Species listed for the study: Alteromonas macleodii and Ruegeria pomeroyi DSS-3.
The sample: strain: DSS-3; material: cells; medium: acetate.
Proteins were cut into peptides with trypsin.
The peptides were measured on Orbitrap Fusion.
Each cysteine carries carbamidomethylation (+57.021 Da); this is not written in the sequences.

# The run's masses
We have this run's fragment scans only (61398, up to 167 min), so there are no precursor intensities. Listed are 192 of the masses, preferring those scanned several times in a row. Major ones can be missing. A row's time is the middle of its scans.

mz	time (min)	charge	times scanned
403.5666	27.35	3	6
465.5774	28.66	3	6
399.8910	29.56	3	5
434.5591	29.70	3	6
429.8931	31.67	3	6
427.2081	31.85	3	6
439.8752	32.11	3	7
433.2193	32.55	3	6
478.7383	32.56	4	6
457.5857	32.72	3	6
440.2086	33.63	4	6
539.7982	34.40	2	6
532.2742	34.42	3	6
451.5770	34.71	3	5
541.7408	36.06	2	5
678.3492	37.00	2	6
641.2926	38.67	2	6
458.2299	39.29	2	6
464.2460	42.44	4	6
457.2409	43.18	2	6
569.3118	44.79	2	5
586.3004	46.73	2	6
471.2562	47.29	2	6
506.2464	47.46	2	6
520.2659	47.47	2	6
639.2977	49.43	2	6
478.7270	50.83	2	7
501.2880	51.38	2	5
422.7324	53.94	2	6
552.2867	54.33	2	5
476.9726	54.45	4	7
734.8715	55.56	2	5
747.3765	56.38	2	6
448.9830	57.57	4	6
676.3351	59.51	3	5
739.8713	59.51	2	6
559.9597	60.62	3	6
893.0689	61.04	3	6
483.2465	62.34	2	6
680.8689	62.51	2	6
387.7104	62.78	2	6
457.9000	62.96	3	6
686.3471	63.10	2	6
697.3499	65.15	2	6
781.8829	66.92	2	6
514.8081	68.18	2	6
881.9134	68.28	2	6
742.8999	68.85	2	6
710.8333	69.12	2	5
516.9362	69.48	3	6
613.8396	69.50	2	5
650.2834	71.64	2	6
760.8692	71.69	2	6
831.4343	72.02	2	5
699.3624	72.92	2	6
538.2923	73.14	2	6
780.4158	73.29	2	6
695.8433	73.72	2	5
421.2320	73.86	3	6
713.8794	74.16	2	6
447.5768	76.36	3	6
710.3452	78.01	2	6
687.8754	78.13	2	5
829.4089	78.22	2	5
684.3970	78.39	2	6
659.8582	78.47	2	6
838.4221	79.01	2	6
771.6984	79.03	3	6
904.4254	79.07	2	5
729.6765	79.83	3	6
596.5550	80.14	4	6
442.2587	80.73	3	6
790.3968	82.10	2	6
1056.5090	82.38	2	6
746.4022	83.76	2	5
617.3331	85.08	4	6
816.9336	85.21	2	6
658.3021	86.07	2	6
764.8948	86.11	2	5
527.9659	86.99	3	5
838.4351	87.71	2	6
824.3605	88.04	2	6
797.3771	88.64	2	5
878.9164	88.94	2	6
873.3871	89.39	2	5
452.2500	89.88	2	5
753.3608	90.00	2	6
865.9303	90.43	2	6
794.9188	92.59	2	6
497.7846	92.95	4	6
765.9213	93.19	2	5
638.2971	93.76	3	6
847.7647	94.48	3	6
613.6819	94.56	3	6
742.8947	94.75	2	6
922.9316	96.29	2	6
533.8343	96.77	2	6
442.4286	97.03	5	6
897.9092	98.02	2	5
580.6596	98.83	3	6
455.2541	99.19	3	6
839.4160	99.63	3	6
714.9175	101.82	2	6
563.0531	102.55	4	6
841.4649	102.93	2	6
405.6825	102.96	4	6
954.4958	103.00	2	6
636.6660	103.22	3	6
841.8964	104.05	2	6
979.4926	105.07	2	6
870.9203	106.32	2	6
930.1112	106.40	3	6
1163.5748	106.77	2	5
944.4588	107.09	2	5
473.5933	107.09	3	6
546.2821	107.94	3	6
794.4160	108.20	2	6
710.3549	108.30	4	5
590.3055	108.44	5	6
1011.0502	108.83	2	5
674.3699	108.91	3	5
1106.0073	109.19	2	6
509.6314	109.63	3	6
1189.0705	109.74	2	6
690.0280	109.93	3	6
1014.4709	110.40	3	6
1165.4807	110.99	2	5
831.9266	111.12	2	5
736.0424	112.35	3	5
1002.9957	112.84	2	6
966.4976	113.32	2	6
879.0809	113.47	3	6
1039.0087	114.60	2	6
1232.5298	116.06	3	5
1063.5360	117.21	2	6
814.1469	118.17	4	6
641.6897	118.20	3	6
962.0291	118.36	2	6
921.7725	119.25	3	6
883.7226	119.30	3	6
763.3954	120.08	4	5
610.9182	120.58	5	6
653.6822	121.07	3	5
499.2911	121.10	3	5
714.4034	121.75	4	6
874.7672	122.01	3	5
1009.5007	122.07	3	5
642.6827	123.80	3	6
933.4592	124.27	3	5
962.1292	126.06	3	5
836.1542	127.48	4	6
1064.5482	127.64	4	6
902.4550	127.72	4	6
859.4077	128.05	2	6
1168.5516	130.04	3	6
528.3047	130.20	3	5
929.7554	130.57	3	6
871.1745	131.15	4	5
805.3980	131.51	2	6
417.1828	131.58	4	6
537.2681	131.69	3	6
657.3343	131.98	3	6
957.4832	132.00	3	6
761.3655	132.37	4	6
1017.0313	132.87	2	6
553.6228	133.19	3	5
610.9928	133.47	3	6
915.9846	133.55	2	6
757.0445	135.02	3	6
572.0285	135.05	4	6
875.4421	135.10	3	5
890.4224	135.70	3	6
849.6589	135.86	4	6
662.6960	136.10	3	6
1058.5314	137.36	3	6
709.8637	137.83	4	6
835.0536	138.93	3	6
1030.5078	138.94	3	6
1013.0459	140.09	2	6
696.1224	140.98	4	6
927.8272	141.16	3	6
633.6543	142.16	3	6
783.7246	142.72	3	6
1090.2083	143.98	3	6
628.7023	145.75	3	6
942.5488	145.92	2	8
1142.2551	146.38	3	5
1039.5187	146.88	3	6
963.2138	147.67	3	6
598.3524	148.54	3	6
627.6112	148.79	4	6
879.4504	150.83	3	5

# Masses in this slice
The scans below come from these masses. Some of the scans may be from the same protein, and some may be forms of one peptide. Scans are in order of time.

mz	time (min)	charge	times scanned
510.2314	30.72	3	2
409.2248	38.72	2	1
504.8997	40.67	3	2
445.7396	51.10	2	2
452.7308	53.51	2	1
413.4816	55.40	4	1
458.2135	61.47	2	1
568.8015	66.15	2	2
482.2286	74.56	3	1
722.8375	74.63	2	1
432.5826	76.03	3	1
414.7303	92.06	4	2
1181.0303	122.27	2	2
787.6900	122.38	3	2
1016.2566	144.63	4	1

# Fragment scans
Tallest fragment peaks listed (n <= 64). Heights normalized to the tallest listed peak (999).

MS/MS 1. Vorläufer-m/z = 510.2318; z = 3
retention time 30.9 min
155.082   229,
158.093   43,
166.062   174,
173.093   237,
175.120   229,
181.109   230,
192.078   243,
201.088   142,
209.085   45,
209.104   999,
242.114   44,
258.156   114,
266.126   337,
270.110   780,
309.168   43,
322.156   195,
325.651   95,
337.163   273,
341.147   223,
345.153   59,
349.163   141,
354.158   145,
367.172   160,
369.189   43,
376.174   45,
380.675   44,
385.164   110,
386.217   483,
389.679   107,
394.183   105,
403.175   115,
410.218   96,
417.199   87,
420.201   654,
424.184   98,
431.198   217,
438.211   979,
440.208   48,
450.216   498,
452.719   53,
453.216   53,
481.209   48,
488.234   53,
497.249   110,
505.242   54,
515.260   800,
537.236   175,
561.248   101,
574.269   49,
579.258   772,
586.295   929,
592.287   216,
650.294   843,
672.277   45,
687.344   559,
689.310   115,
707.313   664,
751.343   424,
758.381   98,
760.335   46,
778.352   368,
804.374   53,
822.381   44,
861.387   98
Fragment assignments: 175.120 [y1 +R] | 322.156 [y2 +M[+15.9949]] | 450.216 [y3 +Q] | 579.258 [y4 +E] | 650.294 [y5 +A] | 325.651 [y5^2+] | 751.343 [y6 +T] | 376.174 [y6^2+] | 822.381 [y7 +A] | 209.104 [b2 +AH] | 266.126 [b3 +G] | 337.163 [b4 +A] | 438.211 [b5 +T] | 592.287 [b7 +PG] | 707.313 [b8 +D] | 354.158 [b8^2+] | 778.352 [b9 +A] | 389.679 [b9^2+] | 440.208 [b10^2+ +T] | 158.093 [y1-17] | 258.156 [y2-64] | 386.217 [y3-64] | 515.260 [y4-64] | 561.248 [y4-18] | 586.295 [y5-64] | 687.344 [y6-64] | 367.172 [y6-18^2+] | 758.381 [y7-64] | 804.374 [y7-18] | 537.236 [y10-18^2+] | 420.201 [b5-18] | 574.269 [b7-18] | 345.153 [b8-18^2+] | 760.335 [b9-18] | 380.675 [b9-18^2+] | 861.387 [b10-18] | 431.198 [b10-18^2+] | 181.109 [a2] | 309.168 [a4] | 410.218 [a5] | 155.082 [internal PG] | 173.093 [internal AT] | 201.088 [internal AE] | 270.110 [internal PGD] | 341.147 [internal PGDA]
Assignment: AHGATPGDATAEQM[+15.9949]R
Estimated confidence: confident, 99%
Runners-up: nothing close

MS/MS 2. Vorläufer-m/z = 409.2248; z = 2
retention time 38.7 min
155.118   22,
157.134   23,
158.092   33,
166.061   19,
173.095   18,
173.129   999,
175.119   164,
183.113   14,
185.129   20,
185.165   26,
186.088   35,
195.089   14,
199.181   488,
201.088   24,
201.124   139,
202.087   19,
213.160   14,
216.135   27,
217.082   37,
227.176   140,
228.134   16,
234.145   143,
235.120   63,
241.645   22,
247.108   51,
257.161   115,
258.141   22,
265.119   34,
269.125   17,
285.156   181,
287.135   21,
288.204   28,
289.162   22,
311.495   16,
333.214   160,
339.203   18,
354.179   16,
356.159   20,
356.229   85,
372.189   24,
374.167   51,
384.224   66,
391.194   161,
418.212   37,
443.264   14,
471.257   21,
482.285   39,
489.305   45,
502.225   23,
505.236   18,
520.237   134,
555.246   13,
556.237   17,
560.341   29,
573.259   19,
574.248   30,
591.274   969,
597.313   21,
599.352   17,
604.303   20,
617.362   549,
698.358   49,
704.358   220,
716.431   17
Fragment assignments: 175.119 [y1 +R] | 391.194 [y3 +SE] | 520.237 [y4 +E] | 591.274 [y5 +A] | 704.358 [y6 +L] | 227.176 [b2 +LL] | 158.092 [y1-17] | 287.135 [y2-17] | 374.167 [y3-17] | 502.225 [y4-18] | 573.259 [y5-18] | 574.248 [y5-17] | 199.181 [a2] | 157.134 [internal LA-28] | 185.129 [internal LA] | 201.088 [internal AE] | 217.082 [internal ES]
Assignment: LLAESER
Estimated confidence: confident, 99%
Runners-up: nothing close
Probably co-isolated: TVGAGVVSK (2+), giving 201.124 [b2] | 234.145 [y2] | 333.214 [y3] | 489.305 [y5] | 560.341 [y6] | 617.362 [y7] | 716.431 [y8]

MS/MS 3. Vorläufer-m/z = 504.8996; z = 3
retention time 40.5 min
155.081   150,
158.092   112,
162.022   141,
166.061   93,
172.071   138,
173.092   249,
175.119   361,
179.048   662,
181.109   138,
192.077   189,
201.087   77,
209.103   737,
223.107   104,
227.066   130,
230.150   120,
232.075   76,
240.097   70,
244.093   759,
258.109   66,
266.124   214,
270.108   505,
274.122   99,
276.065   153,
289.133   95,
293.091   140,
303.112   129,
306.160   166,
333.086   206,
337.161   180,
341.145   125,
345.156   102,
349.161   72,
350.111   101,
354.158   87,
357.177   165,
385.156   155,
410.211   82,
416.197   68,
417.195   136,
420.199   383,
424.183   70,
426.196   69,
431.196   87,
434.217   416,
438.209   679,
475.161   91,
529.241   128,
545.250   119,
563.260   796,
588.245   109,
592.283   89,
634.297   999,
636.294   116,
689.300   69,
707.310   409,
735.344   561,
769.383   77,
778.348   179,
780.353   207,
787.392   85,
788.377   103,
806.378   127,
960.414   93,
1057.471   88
Against scan 1, the neutral mass is about 16.00 Da lighter. Recurring here: scan 1's b3, b4, b5, b7, b8, b8^2+, b9 and y1. Shifted by that mass: scan 1's y2 to 306.160, y3 to 434.217, y4 to 563.260, y5 to 634.297, y6 to 735.344.
Fragment assignments: 175.119 [y1 +R] | 306.160 [y2 +M] | 434.217 [y3 +Q] | 563.260 [y4 +E] | 634.297 [y5 +A] | 735.344 [y6 +T] | 806.378 [y7 +A] | 209.103 [b2 +AH] | 266.124 [b3 +G] | 337.161 [b4 +A] | 438.209 [b5 +T] | 592.283 [b7 +PG] | 707.310 [b8 +D] | 354.158 [b8^2+] | 778.348 [b9 +A] | 158.092 [y1-17] | 289.133 [y2-17] | 417.195 [y3-17] | 545.250 [y4-18] | 788.377 [y7-18] | 960.414 [y9-18] | 1057.471 [y10-18] | 529.241 [y10-18^2+] | 420.199 [b5-18] | 689.300 [b8-18] | 345.156 [b8-18^2+] | 431.196 [b10-18^2+] | 181.109 [a2] | 410.211 [a5] | 155.081 [internal PG] | 173.092 [internal AT] | 201.087 [internal AE] | 240.097 [internal EQ-18] | 244.093 [internal GDA] | 258.109 [internal EQ] | 270.108 [internal PGD] | 341.145 [internal PGDA]
Assignment: AHGATPGDATAEQMR
Estimated confidence: confident, 99%
Runners-up: nothing close

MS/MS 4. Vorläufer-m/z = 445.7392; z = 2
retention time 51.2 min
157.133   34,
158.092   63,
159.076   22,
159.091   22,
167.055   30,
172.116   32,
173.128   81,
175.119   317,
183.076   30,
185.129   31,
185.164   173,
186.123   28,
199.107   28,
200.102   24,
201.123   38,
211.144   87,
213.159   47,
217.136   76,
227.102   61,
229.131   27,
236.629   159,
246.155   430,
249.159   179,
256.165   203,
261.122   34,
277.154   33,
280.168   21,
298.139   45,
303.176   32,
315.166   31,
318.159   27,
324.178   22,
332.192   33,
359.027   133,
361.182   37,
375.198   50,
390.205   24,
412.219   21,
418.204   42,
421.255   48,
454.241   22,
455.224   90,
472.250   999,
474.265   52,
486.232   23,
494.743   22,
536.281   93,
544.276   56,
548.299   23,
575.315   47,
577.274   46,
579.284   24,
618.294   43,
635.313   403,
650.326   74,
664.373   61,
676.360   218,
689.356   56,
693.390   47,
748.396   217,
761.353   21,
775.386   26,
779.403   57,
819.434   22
Fragment assignments: 175.119 [y1 +R] | 246.155 [y2 +A] | 375.198 [y3 +E] | 472.250 [y4 +P] | 236.629 [y4^2+] | 635.313 [y5 +Y] | 318.159 [y5^2+] | 748.396 [y6 +L] | 819.434 [y7 +A] | 256.165 [b3 +AAL] | 158.092 [y1-17] | 229.131 [y2-17] | 454.241 [y4-18] | 455.224 [y4-17] | 157.133 [internal AL-28] | 185.129 [internal AL] | 199.107 [internal PE-28] | 227.102 [internal PE] | 249.159 [internal LY-28] | 261.122 [internal YP] | 277.154 [internal LY] | 298.139 [internal PEA]
Assignment: AALYPEAR
Estimated confidence: confident, 99%
Runners-up: nothing close

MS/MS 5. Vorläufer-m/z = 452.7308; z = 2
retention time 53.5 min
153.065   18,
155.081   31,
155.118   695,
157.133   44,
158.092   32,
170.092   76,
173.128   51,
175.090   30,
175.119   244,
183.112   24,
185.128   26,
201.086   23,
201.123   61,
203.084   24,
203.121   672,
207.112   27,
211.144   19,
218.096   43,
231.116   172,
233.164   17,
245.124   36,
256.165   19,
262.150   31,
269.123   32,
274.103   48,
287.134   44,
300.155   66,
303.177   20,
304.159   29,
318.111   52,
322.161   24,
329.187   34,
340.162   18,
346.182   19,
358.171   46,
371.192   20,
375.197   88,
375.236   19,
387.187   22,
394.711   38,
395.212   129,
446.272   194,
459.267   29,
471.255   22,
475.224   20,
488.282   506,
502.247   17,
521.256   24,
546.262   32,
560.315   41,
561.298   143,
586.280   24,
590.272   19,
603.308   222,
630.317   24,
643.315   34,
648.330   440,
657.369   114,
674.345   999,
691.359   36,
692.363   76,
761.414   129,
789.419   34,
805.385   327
Fragment assignments: 175.119 [y1 +R] | 304.159 [y2 +E] | 375.197 [y3 +A] | 488.282 [y4 +L] | 603.308 [y5 +D] | 674.345 [y6 +A] | 805.385 [y7 +M] | 231.116 [b2 +VM] | 158.092 [y1-17] | 287.134 [y2-17] | 358.171 [y3-17] | 471.255 [y4-17] | 586.280 [y5-17] | 203.121 [a2] | 157.133 [internal LA-28] | 175.090 [internal MA-28] | 185.128 [internal LA] | 201.086 [internal AE] | 203.084 [internal MA] | 300.155 [internal ADL] | 318.111 [internal MAD] | 371.192 [internal ADLA]
Assignment: VMADLAER
Estimated confidence: confident, 99%
Runners-up: nothing close
Probably co-isolated: AAISDAISR (2+), giving 256.165 [b3] | 262.150 [y2] | 375.236 [y3] | 446.272 [y4] | 561.298 [y5] | 648.330 [y6] | 761.414 [y7]

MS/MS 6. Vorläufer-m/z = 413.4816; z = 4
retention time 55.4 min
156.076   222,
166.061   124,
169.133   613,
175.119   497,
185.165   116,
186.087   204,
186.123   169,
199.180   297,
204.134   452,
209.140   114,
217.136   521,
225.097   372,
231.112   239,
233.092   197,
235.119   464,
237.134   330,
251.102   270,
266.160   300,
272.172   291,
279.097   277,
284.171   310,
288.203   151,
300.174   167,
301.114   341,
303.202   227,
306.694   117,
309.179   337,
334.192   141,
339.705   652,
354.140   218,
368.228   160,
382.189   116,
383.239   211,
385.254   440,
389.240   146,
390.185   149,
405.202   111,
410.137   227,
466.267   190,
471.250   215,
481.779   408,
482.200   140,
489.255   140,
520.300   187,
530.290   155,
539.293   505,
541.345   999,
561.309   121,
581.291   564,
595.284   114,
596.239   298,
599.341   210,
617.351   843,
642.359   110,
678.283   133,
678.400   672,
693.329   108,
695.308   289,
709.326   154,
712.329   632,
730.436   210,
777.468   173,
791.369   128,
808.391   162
Fragment assignments: 284.171 [y2 +HK] | 383.239 [y3 +V] | 520.300 [y4 +H] | 617.351 [y5 +P] | 309.179 [y5^2+] | 730.436 [y6 +L] | 595.284 [b5] | 709.326 [b6 +N] | 808.391 [b7 +V] | 266.160 [y2-18] | 791.369 [b7-17]
Assignment: ISHEQNVILPHVHK
Estimated confidence: fairly confident, 90%
Runners-up: nothing close

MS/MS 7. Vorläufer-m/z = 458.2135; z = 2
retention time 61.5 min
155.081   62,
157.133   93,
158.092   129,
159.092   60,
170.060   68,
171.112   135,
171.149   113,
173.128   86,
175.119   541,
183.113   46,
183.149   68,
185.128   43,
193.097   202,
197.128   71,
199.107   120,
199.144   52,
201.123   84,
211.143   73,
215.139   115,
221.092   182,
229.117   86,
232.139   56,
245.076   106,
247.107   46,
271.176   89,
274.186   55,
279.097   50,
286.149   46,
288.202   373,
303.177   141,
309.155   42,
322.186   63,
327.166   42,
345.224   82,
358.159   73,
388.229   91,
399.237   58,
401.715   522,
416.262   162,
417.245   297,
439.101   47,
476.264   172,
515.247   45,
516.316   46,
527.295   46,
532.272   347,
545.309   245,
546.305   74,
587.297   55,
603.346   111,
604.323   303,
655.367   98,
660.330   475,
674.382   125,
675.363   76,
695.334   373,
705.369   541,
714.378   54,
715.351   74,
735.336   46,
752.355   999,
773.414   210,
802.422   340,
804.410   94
Fragment assignments: 175.119 [y1 +R] | 288.202 [y2 +L] | 417.245 [y3 +E] | 532.272 [y4 +D] | 695.334 [y5 +Y] | 752.355 [y6 +G] | 221.092 [b2 +YG] | 158.092 [y1-17] | 271.176 [y2-17] | 399.237 [y3-18] | 515.247 [y4-17] | 735.336 [y6-17] | 193.097 [a2] | 358.159 [internal DEL]
Assignment: YGYDELR
Estimated confidence: confident, 99%
Runners-up: nothing close
Probably co-isolated: AALDEIAGR (2+), giving 232.139 [y2] | 303.177 [y3] | 416.262 [y4] | 660.330 [y6] | 773.414 [y7]

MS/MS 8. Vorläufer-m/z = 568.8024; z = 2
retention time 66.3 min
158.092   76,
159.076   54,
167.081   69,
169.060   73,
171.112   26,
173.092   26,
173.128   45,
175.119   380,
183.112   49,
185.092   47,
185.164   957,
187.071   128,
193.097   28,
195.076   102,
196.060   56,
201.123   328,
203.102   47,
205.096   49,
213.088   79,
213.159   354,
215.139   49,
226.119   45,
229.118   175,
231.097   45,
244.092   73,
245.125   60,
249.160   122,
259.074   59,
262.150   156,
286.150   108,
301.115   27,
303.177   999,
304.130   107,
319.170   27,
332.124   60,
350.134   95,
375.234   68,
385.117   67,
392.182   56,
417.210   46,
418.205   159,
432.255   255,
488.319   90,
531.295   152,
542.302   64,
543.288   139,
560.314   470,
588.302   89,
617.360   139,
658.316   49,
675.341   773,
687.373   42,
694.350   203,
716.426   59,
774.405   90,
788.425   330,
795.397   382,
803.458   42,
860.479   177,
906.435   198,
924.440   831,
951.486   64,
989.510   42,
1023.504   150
Fragment assignments: 175.119 [y1 +R] | 303.177 [y2 +Q] | 418.205 [y3 +D] | 694.350 [y5 +YL] | 795.397 [y6 +T] | 924.440 [y7 +E] | 1023.504 [y8 +V] | 213.159 [b2 +IV] | 158.092 [y1-17] | 286.150 [y2-17] | 906.435 [y7-18] | 588.302 [b5-18] | 185.164 [a2] | 201.123 [internal VE-28] | 203.102 [internal ET-28] | 213.088 [internal ET-18] | 229.118 [internal VE] | 231.097 [internal ET] | 244.092 [internal DQ] | 392.182 [internal YLD]
Assignment: IVETYLDQR
Estimated confidence: confident, 99%
Runners-up: nothing close

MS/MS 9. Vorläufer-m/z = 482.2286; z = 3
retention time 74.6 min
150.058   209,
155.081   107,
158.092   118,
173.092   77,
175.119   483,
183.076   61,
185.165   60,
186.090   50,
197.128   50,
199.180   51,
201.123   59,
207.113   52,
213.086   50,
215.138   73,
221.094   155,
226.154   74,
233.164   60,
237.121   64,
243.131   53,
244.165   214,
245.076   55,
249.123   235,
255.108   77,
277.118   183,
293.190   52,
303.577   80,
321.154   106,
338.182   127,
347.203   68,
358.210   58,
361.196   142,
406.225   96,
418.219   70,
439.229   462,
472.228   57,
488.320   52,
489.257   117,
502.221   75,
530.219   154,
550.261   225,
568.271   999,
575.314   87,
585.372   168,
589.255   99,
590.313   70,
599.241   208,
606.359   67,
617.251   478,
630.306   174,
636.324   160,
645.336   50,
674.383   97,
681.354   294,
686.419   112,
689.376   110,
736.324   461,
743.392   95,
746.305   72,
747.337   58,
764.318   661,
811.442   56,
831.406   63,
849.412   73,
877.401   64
Fragment assignments: 175.119 [y1 +R] | 338.182 [y2 +Y] | 439.229 [y3 +T] | 568.271 [y4 +E] | 681.354 [y5 +I] | 530.219 [b4] | 617.251 [b5 +S] | 764.318 [b6 +F] | 877.401 [b7 +I] | 158.092 [y1-17] | 321.154 [y2-17] | 550.261 [y4-18] | 255.108 [b2-17] | 599.241 [b5-18] | 746.305 [b6-18] | 502.221 [a4] | 589.255 [a5] | 736.324 [a6] | 849.412 [a7]
Assignment: DREESFIETYR
Estimated confidence: confident, 99%
Runners-up: nothing close

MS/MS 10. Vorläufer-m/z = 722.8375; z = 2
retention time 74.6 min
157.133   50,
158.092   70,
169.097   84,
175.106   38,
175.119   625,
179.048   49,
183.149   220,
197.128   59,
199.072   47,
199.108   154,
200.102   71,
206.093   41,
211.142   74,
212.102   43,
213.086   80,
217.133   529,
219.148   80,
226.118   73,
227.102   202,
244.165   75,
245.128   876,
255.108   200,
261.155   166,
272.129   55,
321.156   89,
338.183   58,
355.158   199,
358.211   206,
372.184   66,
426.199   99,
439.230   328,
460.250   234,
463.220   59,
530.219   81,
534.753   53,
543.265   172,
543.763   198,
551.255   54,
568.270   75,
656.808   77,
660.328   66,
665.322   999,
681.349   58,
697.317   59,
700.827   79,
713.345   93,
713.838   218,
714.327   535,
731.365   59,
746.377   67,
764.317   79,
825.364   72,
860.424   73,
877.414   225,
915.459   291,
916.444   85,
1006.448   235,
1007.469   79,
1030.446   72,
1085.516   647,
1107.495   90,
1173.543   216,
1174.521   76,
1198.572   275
The same neutral mass as scan 9, at another charge and at about the same time. The peaks in common include that scan's b4, b6, b7, y1, y2, y3, y4 and y5.
Fragment assignments: 175.119 [y1 +R] | 338.183 [y2 +Y] | 439.230 [y3 +T] | 568.270 [y4 +E] | 681.349 [y5 +I] | 915.459 [y7 +SF] | 1173.543 [y9 +EE] | 665.322 [y10^2+ +R] | 530.219 [b4] | 764.317 [b6 +SF] | 877.414 [b7 +I] | 1006.448 [b8 +E] | 1107.495 [b9 +T] | 158.092 [y1-17] | 321.156 [y2-17] | 551.255 [y4-17] | 656.808 [y10-17^2+] | 255.108 [b2-17] | 713.838 [p-18^2+] | 714.327 [p-17^2+]
Assignment: DREESFIETYR
Estimated confidence: confident, 99%
Runners-up: nothing close
Probably co-isolated: FPLPEQAAEAQNK (2+), giving 245.128 [b2] | 261.155 [y2] | 358.211 [b3] | 460.250 [y4] | 660.328 [y6] | 731.365 [y7] | 1085.516 [y10]

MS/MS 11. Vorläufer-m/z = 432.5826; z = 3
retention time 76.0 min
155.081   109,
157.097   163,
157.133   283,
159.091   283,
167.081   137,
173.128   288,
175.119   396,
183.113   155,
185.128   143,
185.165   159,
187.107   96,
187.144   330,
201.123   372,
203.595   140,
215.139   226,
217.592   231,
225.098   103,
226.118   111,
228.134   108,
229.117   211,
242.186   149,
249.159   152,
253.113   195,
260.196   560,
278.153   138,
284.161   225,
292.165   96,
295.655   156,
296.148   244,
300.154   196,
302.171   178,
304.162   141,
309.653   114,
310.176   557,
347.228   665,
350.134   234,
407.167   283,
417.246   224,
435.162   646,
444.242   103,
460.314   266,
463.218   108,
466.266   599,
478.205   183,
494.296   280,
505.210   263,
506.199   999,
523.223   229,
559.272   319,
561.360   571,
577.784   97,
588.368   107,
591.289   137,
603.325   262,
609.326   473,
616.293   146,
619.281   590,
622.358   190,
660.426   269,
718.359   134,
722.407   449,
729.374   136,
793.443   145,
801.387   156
Fragment assignments: 260.196 [y2 +LK] | 347.228 [y3 +S] | 460.314 [y4 +I] | 561.360 [y5 +T] | 660.426 [y6 +V] | 523.223 [b5] | 242.186 [y2-18] | 435.162 [b4-17] | 217.592 [b4-18^2+] | 505.210 [b5-18] | 506.199 [b5-17] | 253.113 [b5-18^2+] | 619.281 [b6-17] | 309.653 [b6-18^2+] | 718.359 [b7-17] | 284.161 [internal TIS-18] | 302.171 [internal TIS]
Assignment: QADHAIVTISLK
Estimated confidence: confident, 99%
Runners-up: nothing close
Probably co-isolated: SDKIDLGVGVYK (3+), giving 310.176 [y2] | 444.242 [b4] | 466.266 [y4] | 559.272 [b5] | 622.358 [y6] | 729.374 [b7]

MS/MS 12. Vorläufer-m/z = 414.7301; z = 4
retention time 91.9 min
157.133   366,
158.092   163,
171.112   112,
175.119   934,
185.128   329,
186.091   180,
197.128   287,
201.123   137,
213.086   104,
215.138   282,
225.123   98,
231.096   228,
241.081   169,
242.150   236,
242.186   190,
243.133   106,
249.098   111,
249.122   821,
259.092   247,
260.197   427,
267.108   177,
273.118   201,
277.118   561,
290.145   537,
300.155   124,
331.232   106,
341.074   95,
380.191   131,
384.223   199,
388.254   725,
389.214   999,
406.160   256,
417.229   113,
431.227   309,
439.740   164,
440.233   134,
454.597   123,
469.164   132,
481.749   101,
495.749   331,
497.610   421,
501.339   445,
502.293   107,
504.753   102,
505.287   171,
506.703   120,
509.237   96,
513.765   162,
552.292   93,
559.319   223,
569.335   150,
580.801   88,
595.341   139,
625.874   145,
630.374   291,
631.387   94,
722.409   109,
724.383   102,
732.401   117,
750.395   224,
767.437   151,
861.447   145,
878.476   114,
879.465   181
Fragment assignments: 260.197 [y2 +LK] | 331.232 [y3 +A] | 388.254 [y4 +G] | 501.339 [y5 +I] | 767.437 [y7 +HE] | 384.223 [y7^2+] | 505.287 [y9^2+ +LE] | 569.335 [y10^2+ +K] | 625.874 [y11^2+ +L] | 277.118 [b2 +FE] | 406.160 [b3 +E] | 513.765 [b8^2+] | 242.186 [y2-18] | 878.476 [y8-18] | 439.740 [y8-18^2+] | 440.233 [y8-17^2+] | 249.122 [a2] | 242.150 [internal IGA] | 300.155 [internal EIG] | 380.191 [internal LEH] | 509.237 [internal LEHE]
Assignment: FEELKLEHEIGALK
Estimated confidence: confident, 99%
Runners-up: nothing close

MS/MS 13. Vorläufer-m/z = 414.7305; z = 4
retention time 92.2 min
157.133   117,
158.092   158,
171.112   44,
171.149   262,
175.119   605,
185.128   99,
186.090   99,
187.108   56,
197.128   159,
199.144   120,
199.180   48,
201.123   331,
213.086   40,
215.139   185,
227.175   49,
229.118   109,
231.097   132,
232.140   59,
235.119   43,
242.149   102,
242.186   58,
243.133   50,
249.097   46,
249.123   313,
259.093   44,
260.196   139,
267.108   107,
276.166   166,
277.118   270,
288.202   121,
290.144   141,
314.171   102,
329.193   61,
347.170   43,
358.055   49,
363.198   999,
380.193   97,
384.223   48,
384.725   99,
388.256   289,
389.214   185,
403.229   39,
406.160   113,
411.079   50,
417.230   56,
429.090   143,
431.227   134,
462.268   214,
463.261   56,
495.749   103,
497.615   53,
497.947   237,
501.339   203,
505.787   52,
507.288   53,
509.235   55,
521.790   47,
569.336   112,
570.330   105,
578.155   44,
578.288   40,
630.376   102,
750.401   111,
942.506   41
Same precursor as scan 12 and at about the same time. Recurring here: scan 12's b2, b3, y2, y4, y5, y7^2+ and y10^2+.
Fragment assignments: 260.196 [y2 +LK] | 388.256 [y4 +GA] | 501.339 [y5 +I] | 630.376 [y6 +E] | 384.223 [y7^2+ +H] | 569.336 [y10^2+ +KLE] | 277.118 [b2 +FE] | 406.160 [b3 +E] | 578.288 [b9^2+] | 242.186 [y2-18] | 249.123 [a2] | 242.149 [internal IGA] | 380.193 [internal LEH] | 509.235 [internal LEHE]
Assignment: FEELKLEHEIGALK
Estimated confidence: confident, 99%
Runners-up: nothing close

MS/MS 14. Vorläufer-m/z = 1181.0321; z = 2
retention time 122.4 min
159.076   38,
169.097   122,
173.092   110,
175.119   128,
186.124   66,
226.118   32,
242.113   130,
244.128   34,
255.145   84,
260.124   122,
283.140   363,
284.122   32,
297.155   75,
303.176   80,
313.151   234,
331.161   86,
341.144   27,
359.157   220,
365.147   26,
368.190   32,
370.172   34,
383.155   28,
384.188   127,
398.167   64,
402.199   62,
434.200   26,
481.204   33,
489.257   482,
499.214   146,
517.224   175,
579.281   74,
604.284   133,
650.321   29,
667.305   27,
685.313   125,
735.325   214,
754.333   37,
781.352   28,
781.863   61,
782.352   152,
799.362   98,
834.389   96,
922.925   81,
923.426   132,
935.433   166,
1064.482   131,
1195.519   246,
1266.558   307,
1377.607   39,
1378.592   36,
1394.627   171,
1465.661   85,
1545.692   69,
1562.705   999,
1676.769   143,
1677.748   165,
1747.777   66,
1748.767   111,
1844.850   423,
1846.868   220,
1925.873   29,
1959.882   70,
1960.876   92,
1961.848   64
Fragment assignments: 175.119 [y1 +R] | 303.176 [y2 +Q] | 489.257 [y3 +W] | 604.284 [y4 +D] | 735.325 [y5 +M] | 834.389 [y6 +V] | 935.433 [y7 +T] | 1064.482 [y8 +E] | 1195.519 [y9 +M] | 1266.558 [y10 +A] | 1394.627 [y11 +Q] | 1465.661 [y12 +A] | 1562.705 [y13 +P] | 781.863 [y13^2+] | 1676.769 [y14 +N] | 1747.777 [y15 +A] | 1844.850 [y16 +P] | 922.925 [y16^2+] | 1959.882 [y17 +D] | 159.076 [b2 +SA] | 260.124 [b3 +T] | 331.161 [b4 +A] | 402.199 [b5 +A] | 517.224 [b6 +D] | 685.313 [b8 +PA] | 799.362 [b9 +N] | 1377.607 [y11-17] | 1545.692 [y13-17] | 242.113 [b3-18] | 313.151 [b4-18] | 384.188 [b5-18] | 499.214 [b6-18] | 667.305 [b8-18] | 781.352 [b9-18] | 169.097 [internal PA] | 173.092 [internal AT] | 226.118 [internal ATA-18] | 244.128 [internal ATA] | 283.140 [internal PAN] | 284.122 [internal ADP] | 297.155 [internal PAQ] | 359.157 [internal TAAD] | 368.190 [internal PAQA] | 398.167 [internal DPAN] | 923.426 [y16^2+ iso1] | 1748.767 [y15 iso1] | 1960.876 [y17 iso1]
Assignment: SATAADPANPAQAMETVMDWQR
Estimated confidence: confident, 99%
Runners-up: nothing close

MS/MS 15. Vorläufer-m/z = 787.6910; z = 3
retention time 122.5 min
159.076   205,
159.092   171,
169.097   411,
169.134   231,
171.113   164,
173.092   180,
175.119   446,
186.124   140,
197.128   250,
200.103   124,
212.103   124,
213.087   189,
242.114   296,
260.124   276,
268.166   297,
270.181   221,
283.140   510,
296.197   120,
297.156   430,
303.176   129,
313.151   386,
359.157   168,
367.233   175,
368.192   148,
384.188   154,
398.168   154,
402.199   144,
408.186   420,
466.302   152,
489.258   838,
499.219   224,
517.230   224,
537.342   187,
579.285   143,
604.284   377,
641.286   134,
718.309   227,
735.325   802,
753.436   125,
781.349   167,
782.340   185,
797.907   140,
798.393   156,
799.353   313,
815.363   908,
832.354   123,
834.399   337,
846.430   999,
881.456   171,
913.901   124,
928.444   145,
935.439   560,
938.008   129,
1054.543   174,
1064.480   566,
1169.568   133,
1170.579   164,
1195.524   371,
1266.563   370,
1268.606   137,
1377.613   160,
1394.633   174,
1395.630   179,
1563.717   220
Same neutral mass as scan 14, in a different charge state and at about the same time. Recurring here: scan 14's y4, y5, y6, y7, y8, y9, y10 and y11.
Fragment assignments: 175.119 [y1 +R] | 303.176 [y2 +Q] | 489.258 [y3 +W] | 604.284 [y4 +D] | 735.325 [y5 +M] | 834.399 [y6 +V] | 935.439 [y7 +T] | 1064.480 [y8 +E] | 1195.524 [y9 +M] | 1266.563 [y10 +A] | 1394.633 [y11 +Q] | 159.076 [b2 +SA] | 260.124 [b3 +T] | 402.199 [b5 +AA] | 517.230 [b6 +D] | 799.353 [b9 +PAN] | 359.157 [y5-18^2+] | 242.114 [b3-18] | 313.151 [b4-18] | 384.188 [b5-18] | 499.219 [b6-18] | 781.349 [b9-18] | 782.340 [b9-17] | 169.097 [internal PA] | 173.092 [internal AT] | 200.103 [internal AQ] | 212.103 [internal NP] | 213.087 [internal DP] | 283.140 [internal PAN] | 297.156 [internal PAQ] | 368.192 [internal PAQA] | 398.168 [internal DPAN] | 579.285 [internal PANPAQ] | 159.092 [immonium W] | 1395.630 [y11 iso1]
Assignment: SATAADPANPAQAMETVMDWQR
Estimated confidence: confident, 99%
Runners-up: nothing close
Probably co-isolated: IGVLATLPPQTVDWDAHLLSGR (3+), giving 171.113 [b2] | 270.181 [b3] | 753.436 [y7] | 1054.543 [y9] | 1169.568 [y10]

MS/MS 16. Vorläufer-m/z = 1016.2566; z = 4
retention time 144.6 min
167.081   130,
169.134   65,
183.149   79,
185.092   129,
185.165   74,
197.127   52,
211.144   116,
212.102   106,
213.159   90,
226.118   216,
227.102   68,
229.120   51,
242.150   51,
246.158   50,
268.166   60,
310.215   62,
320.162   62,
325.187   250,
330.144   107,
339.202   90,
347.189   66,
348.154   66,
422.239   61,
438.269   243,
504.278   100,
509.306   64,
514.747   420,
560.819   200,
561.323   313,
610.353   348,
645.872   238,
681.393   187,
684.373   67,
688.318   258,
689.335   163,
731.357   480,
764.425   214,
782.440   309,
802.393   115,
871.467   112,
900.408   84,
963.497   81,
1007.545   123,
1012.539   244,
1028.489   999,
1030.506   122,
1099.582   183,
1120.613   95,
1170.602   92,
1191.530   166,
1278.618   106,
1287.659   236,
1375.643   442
Fragment assignments: no assignments
Assignment: unidentified

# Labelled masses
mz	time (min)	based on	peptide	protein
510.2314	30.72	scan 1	AHGATPGDATAEQM[+15.9949]R	Sulfite reductase, putative (Q5LQ62)
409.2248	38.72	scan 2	LLAESER	Phasin domain-containing protein (Q5LWD0)
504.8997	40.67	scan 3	AHGATPGDATAEQMR	Sulfite reductase, putative (Q5LQ62)
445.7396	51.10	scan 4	AALYPEAR	Sulfite reductase, putative (Q5LQ62)
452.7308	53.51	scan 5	VMADLAER	Sulfite reductase, putative (Q5LQ62)
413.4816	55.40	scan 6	ISHEQNVILPHVHK	Sulfite reductase, putative (Q5LQ62)
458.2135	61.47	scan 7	YGYDELR	Sulfite reductase, putative (Q5LQ62)
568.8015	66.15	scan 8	IVETYLDQR	Sulfite reductase, putative (Q5LQ62)
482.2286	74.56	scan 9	DREESFIETYR	Sulfite reductase, putative (Q5LQ62)
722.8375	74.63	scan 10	DREESFIETYR	Sulfite reductase, putative (Q5LQ62)
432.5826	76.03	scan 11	QADHAIVTISLK	Sulfite reductase, putative (Q5LQ62)
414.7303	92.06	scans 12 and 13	FEELKLEHEIGALK	Sulfite reductase, putative (Q5LQ62)
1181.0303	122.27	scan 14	SATAADPANPAQAMETVMDWQR	Phasin domain-containing protein (Q5LWD0)
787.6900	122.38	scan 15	SATAADPANPAQAMETVMDWQR	Phasin domain-containing protein (Q5LWD0)
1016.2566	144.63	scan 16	unlabelled	-

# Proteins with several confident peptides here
- Scans 1, 3, 4, 5, 6, 7, 8, 9, 10, 11, 12 and 13: 9 peptides of Sulfite reductase, putative (SPO2634, Q5LQ62). These scans cover residues 328-383, 436-449, 514-522, 524-534 and 543-550 of its 554 residues.
- Scans 2, 14 and 15: 2 peptides of Phasin domain-containing protein (SPO0412, Q5LWD0). These scans cover residues 51-57 and 79-100 of its 155 residues.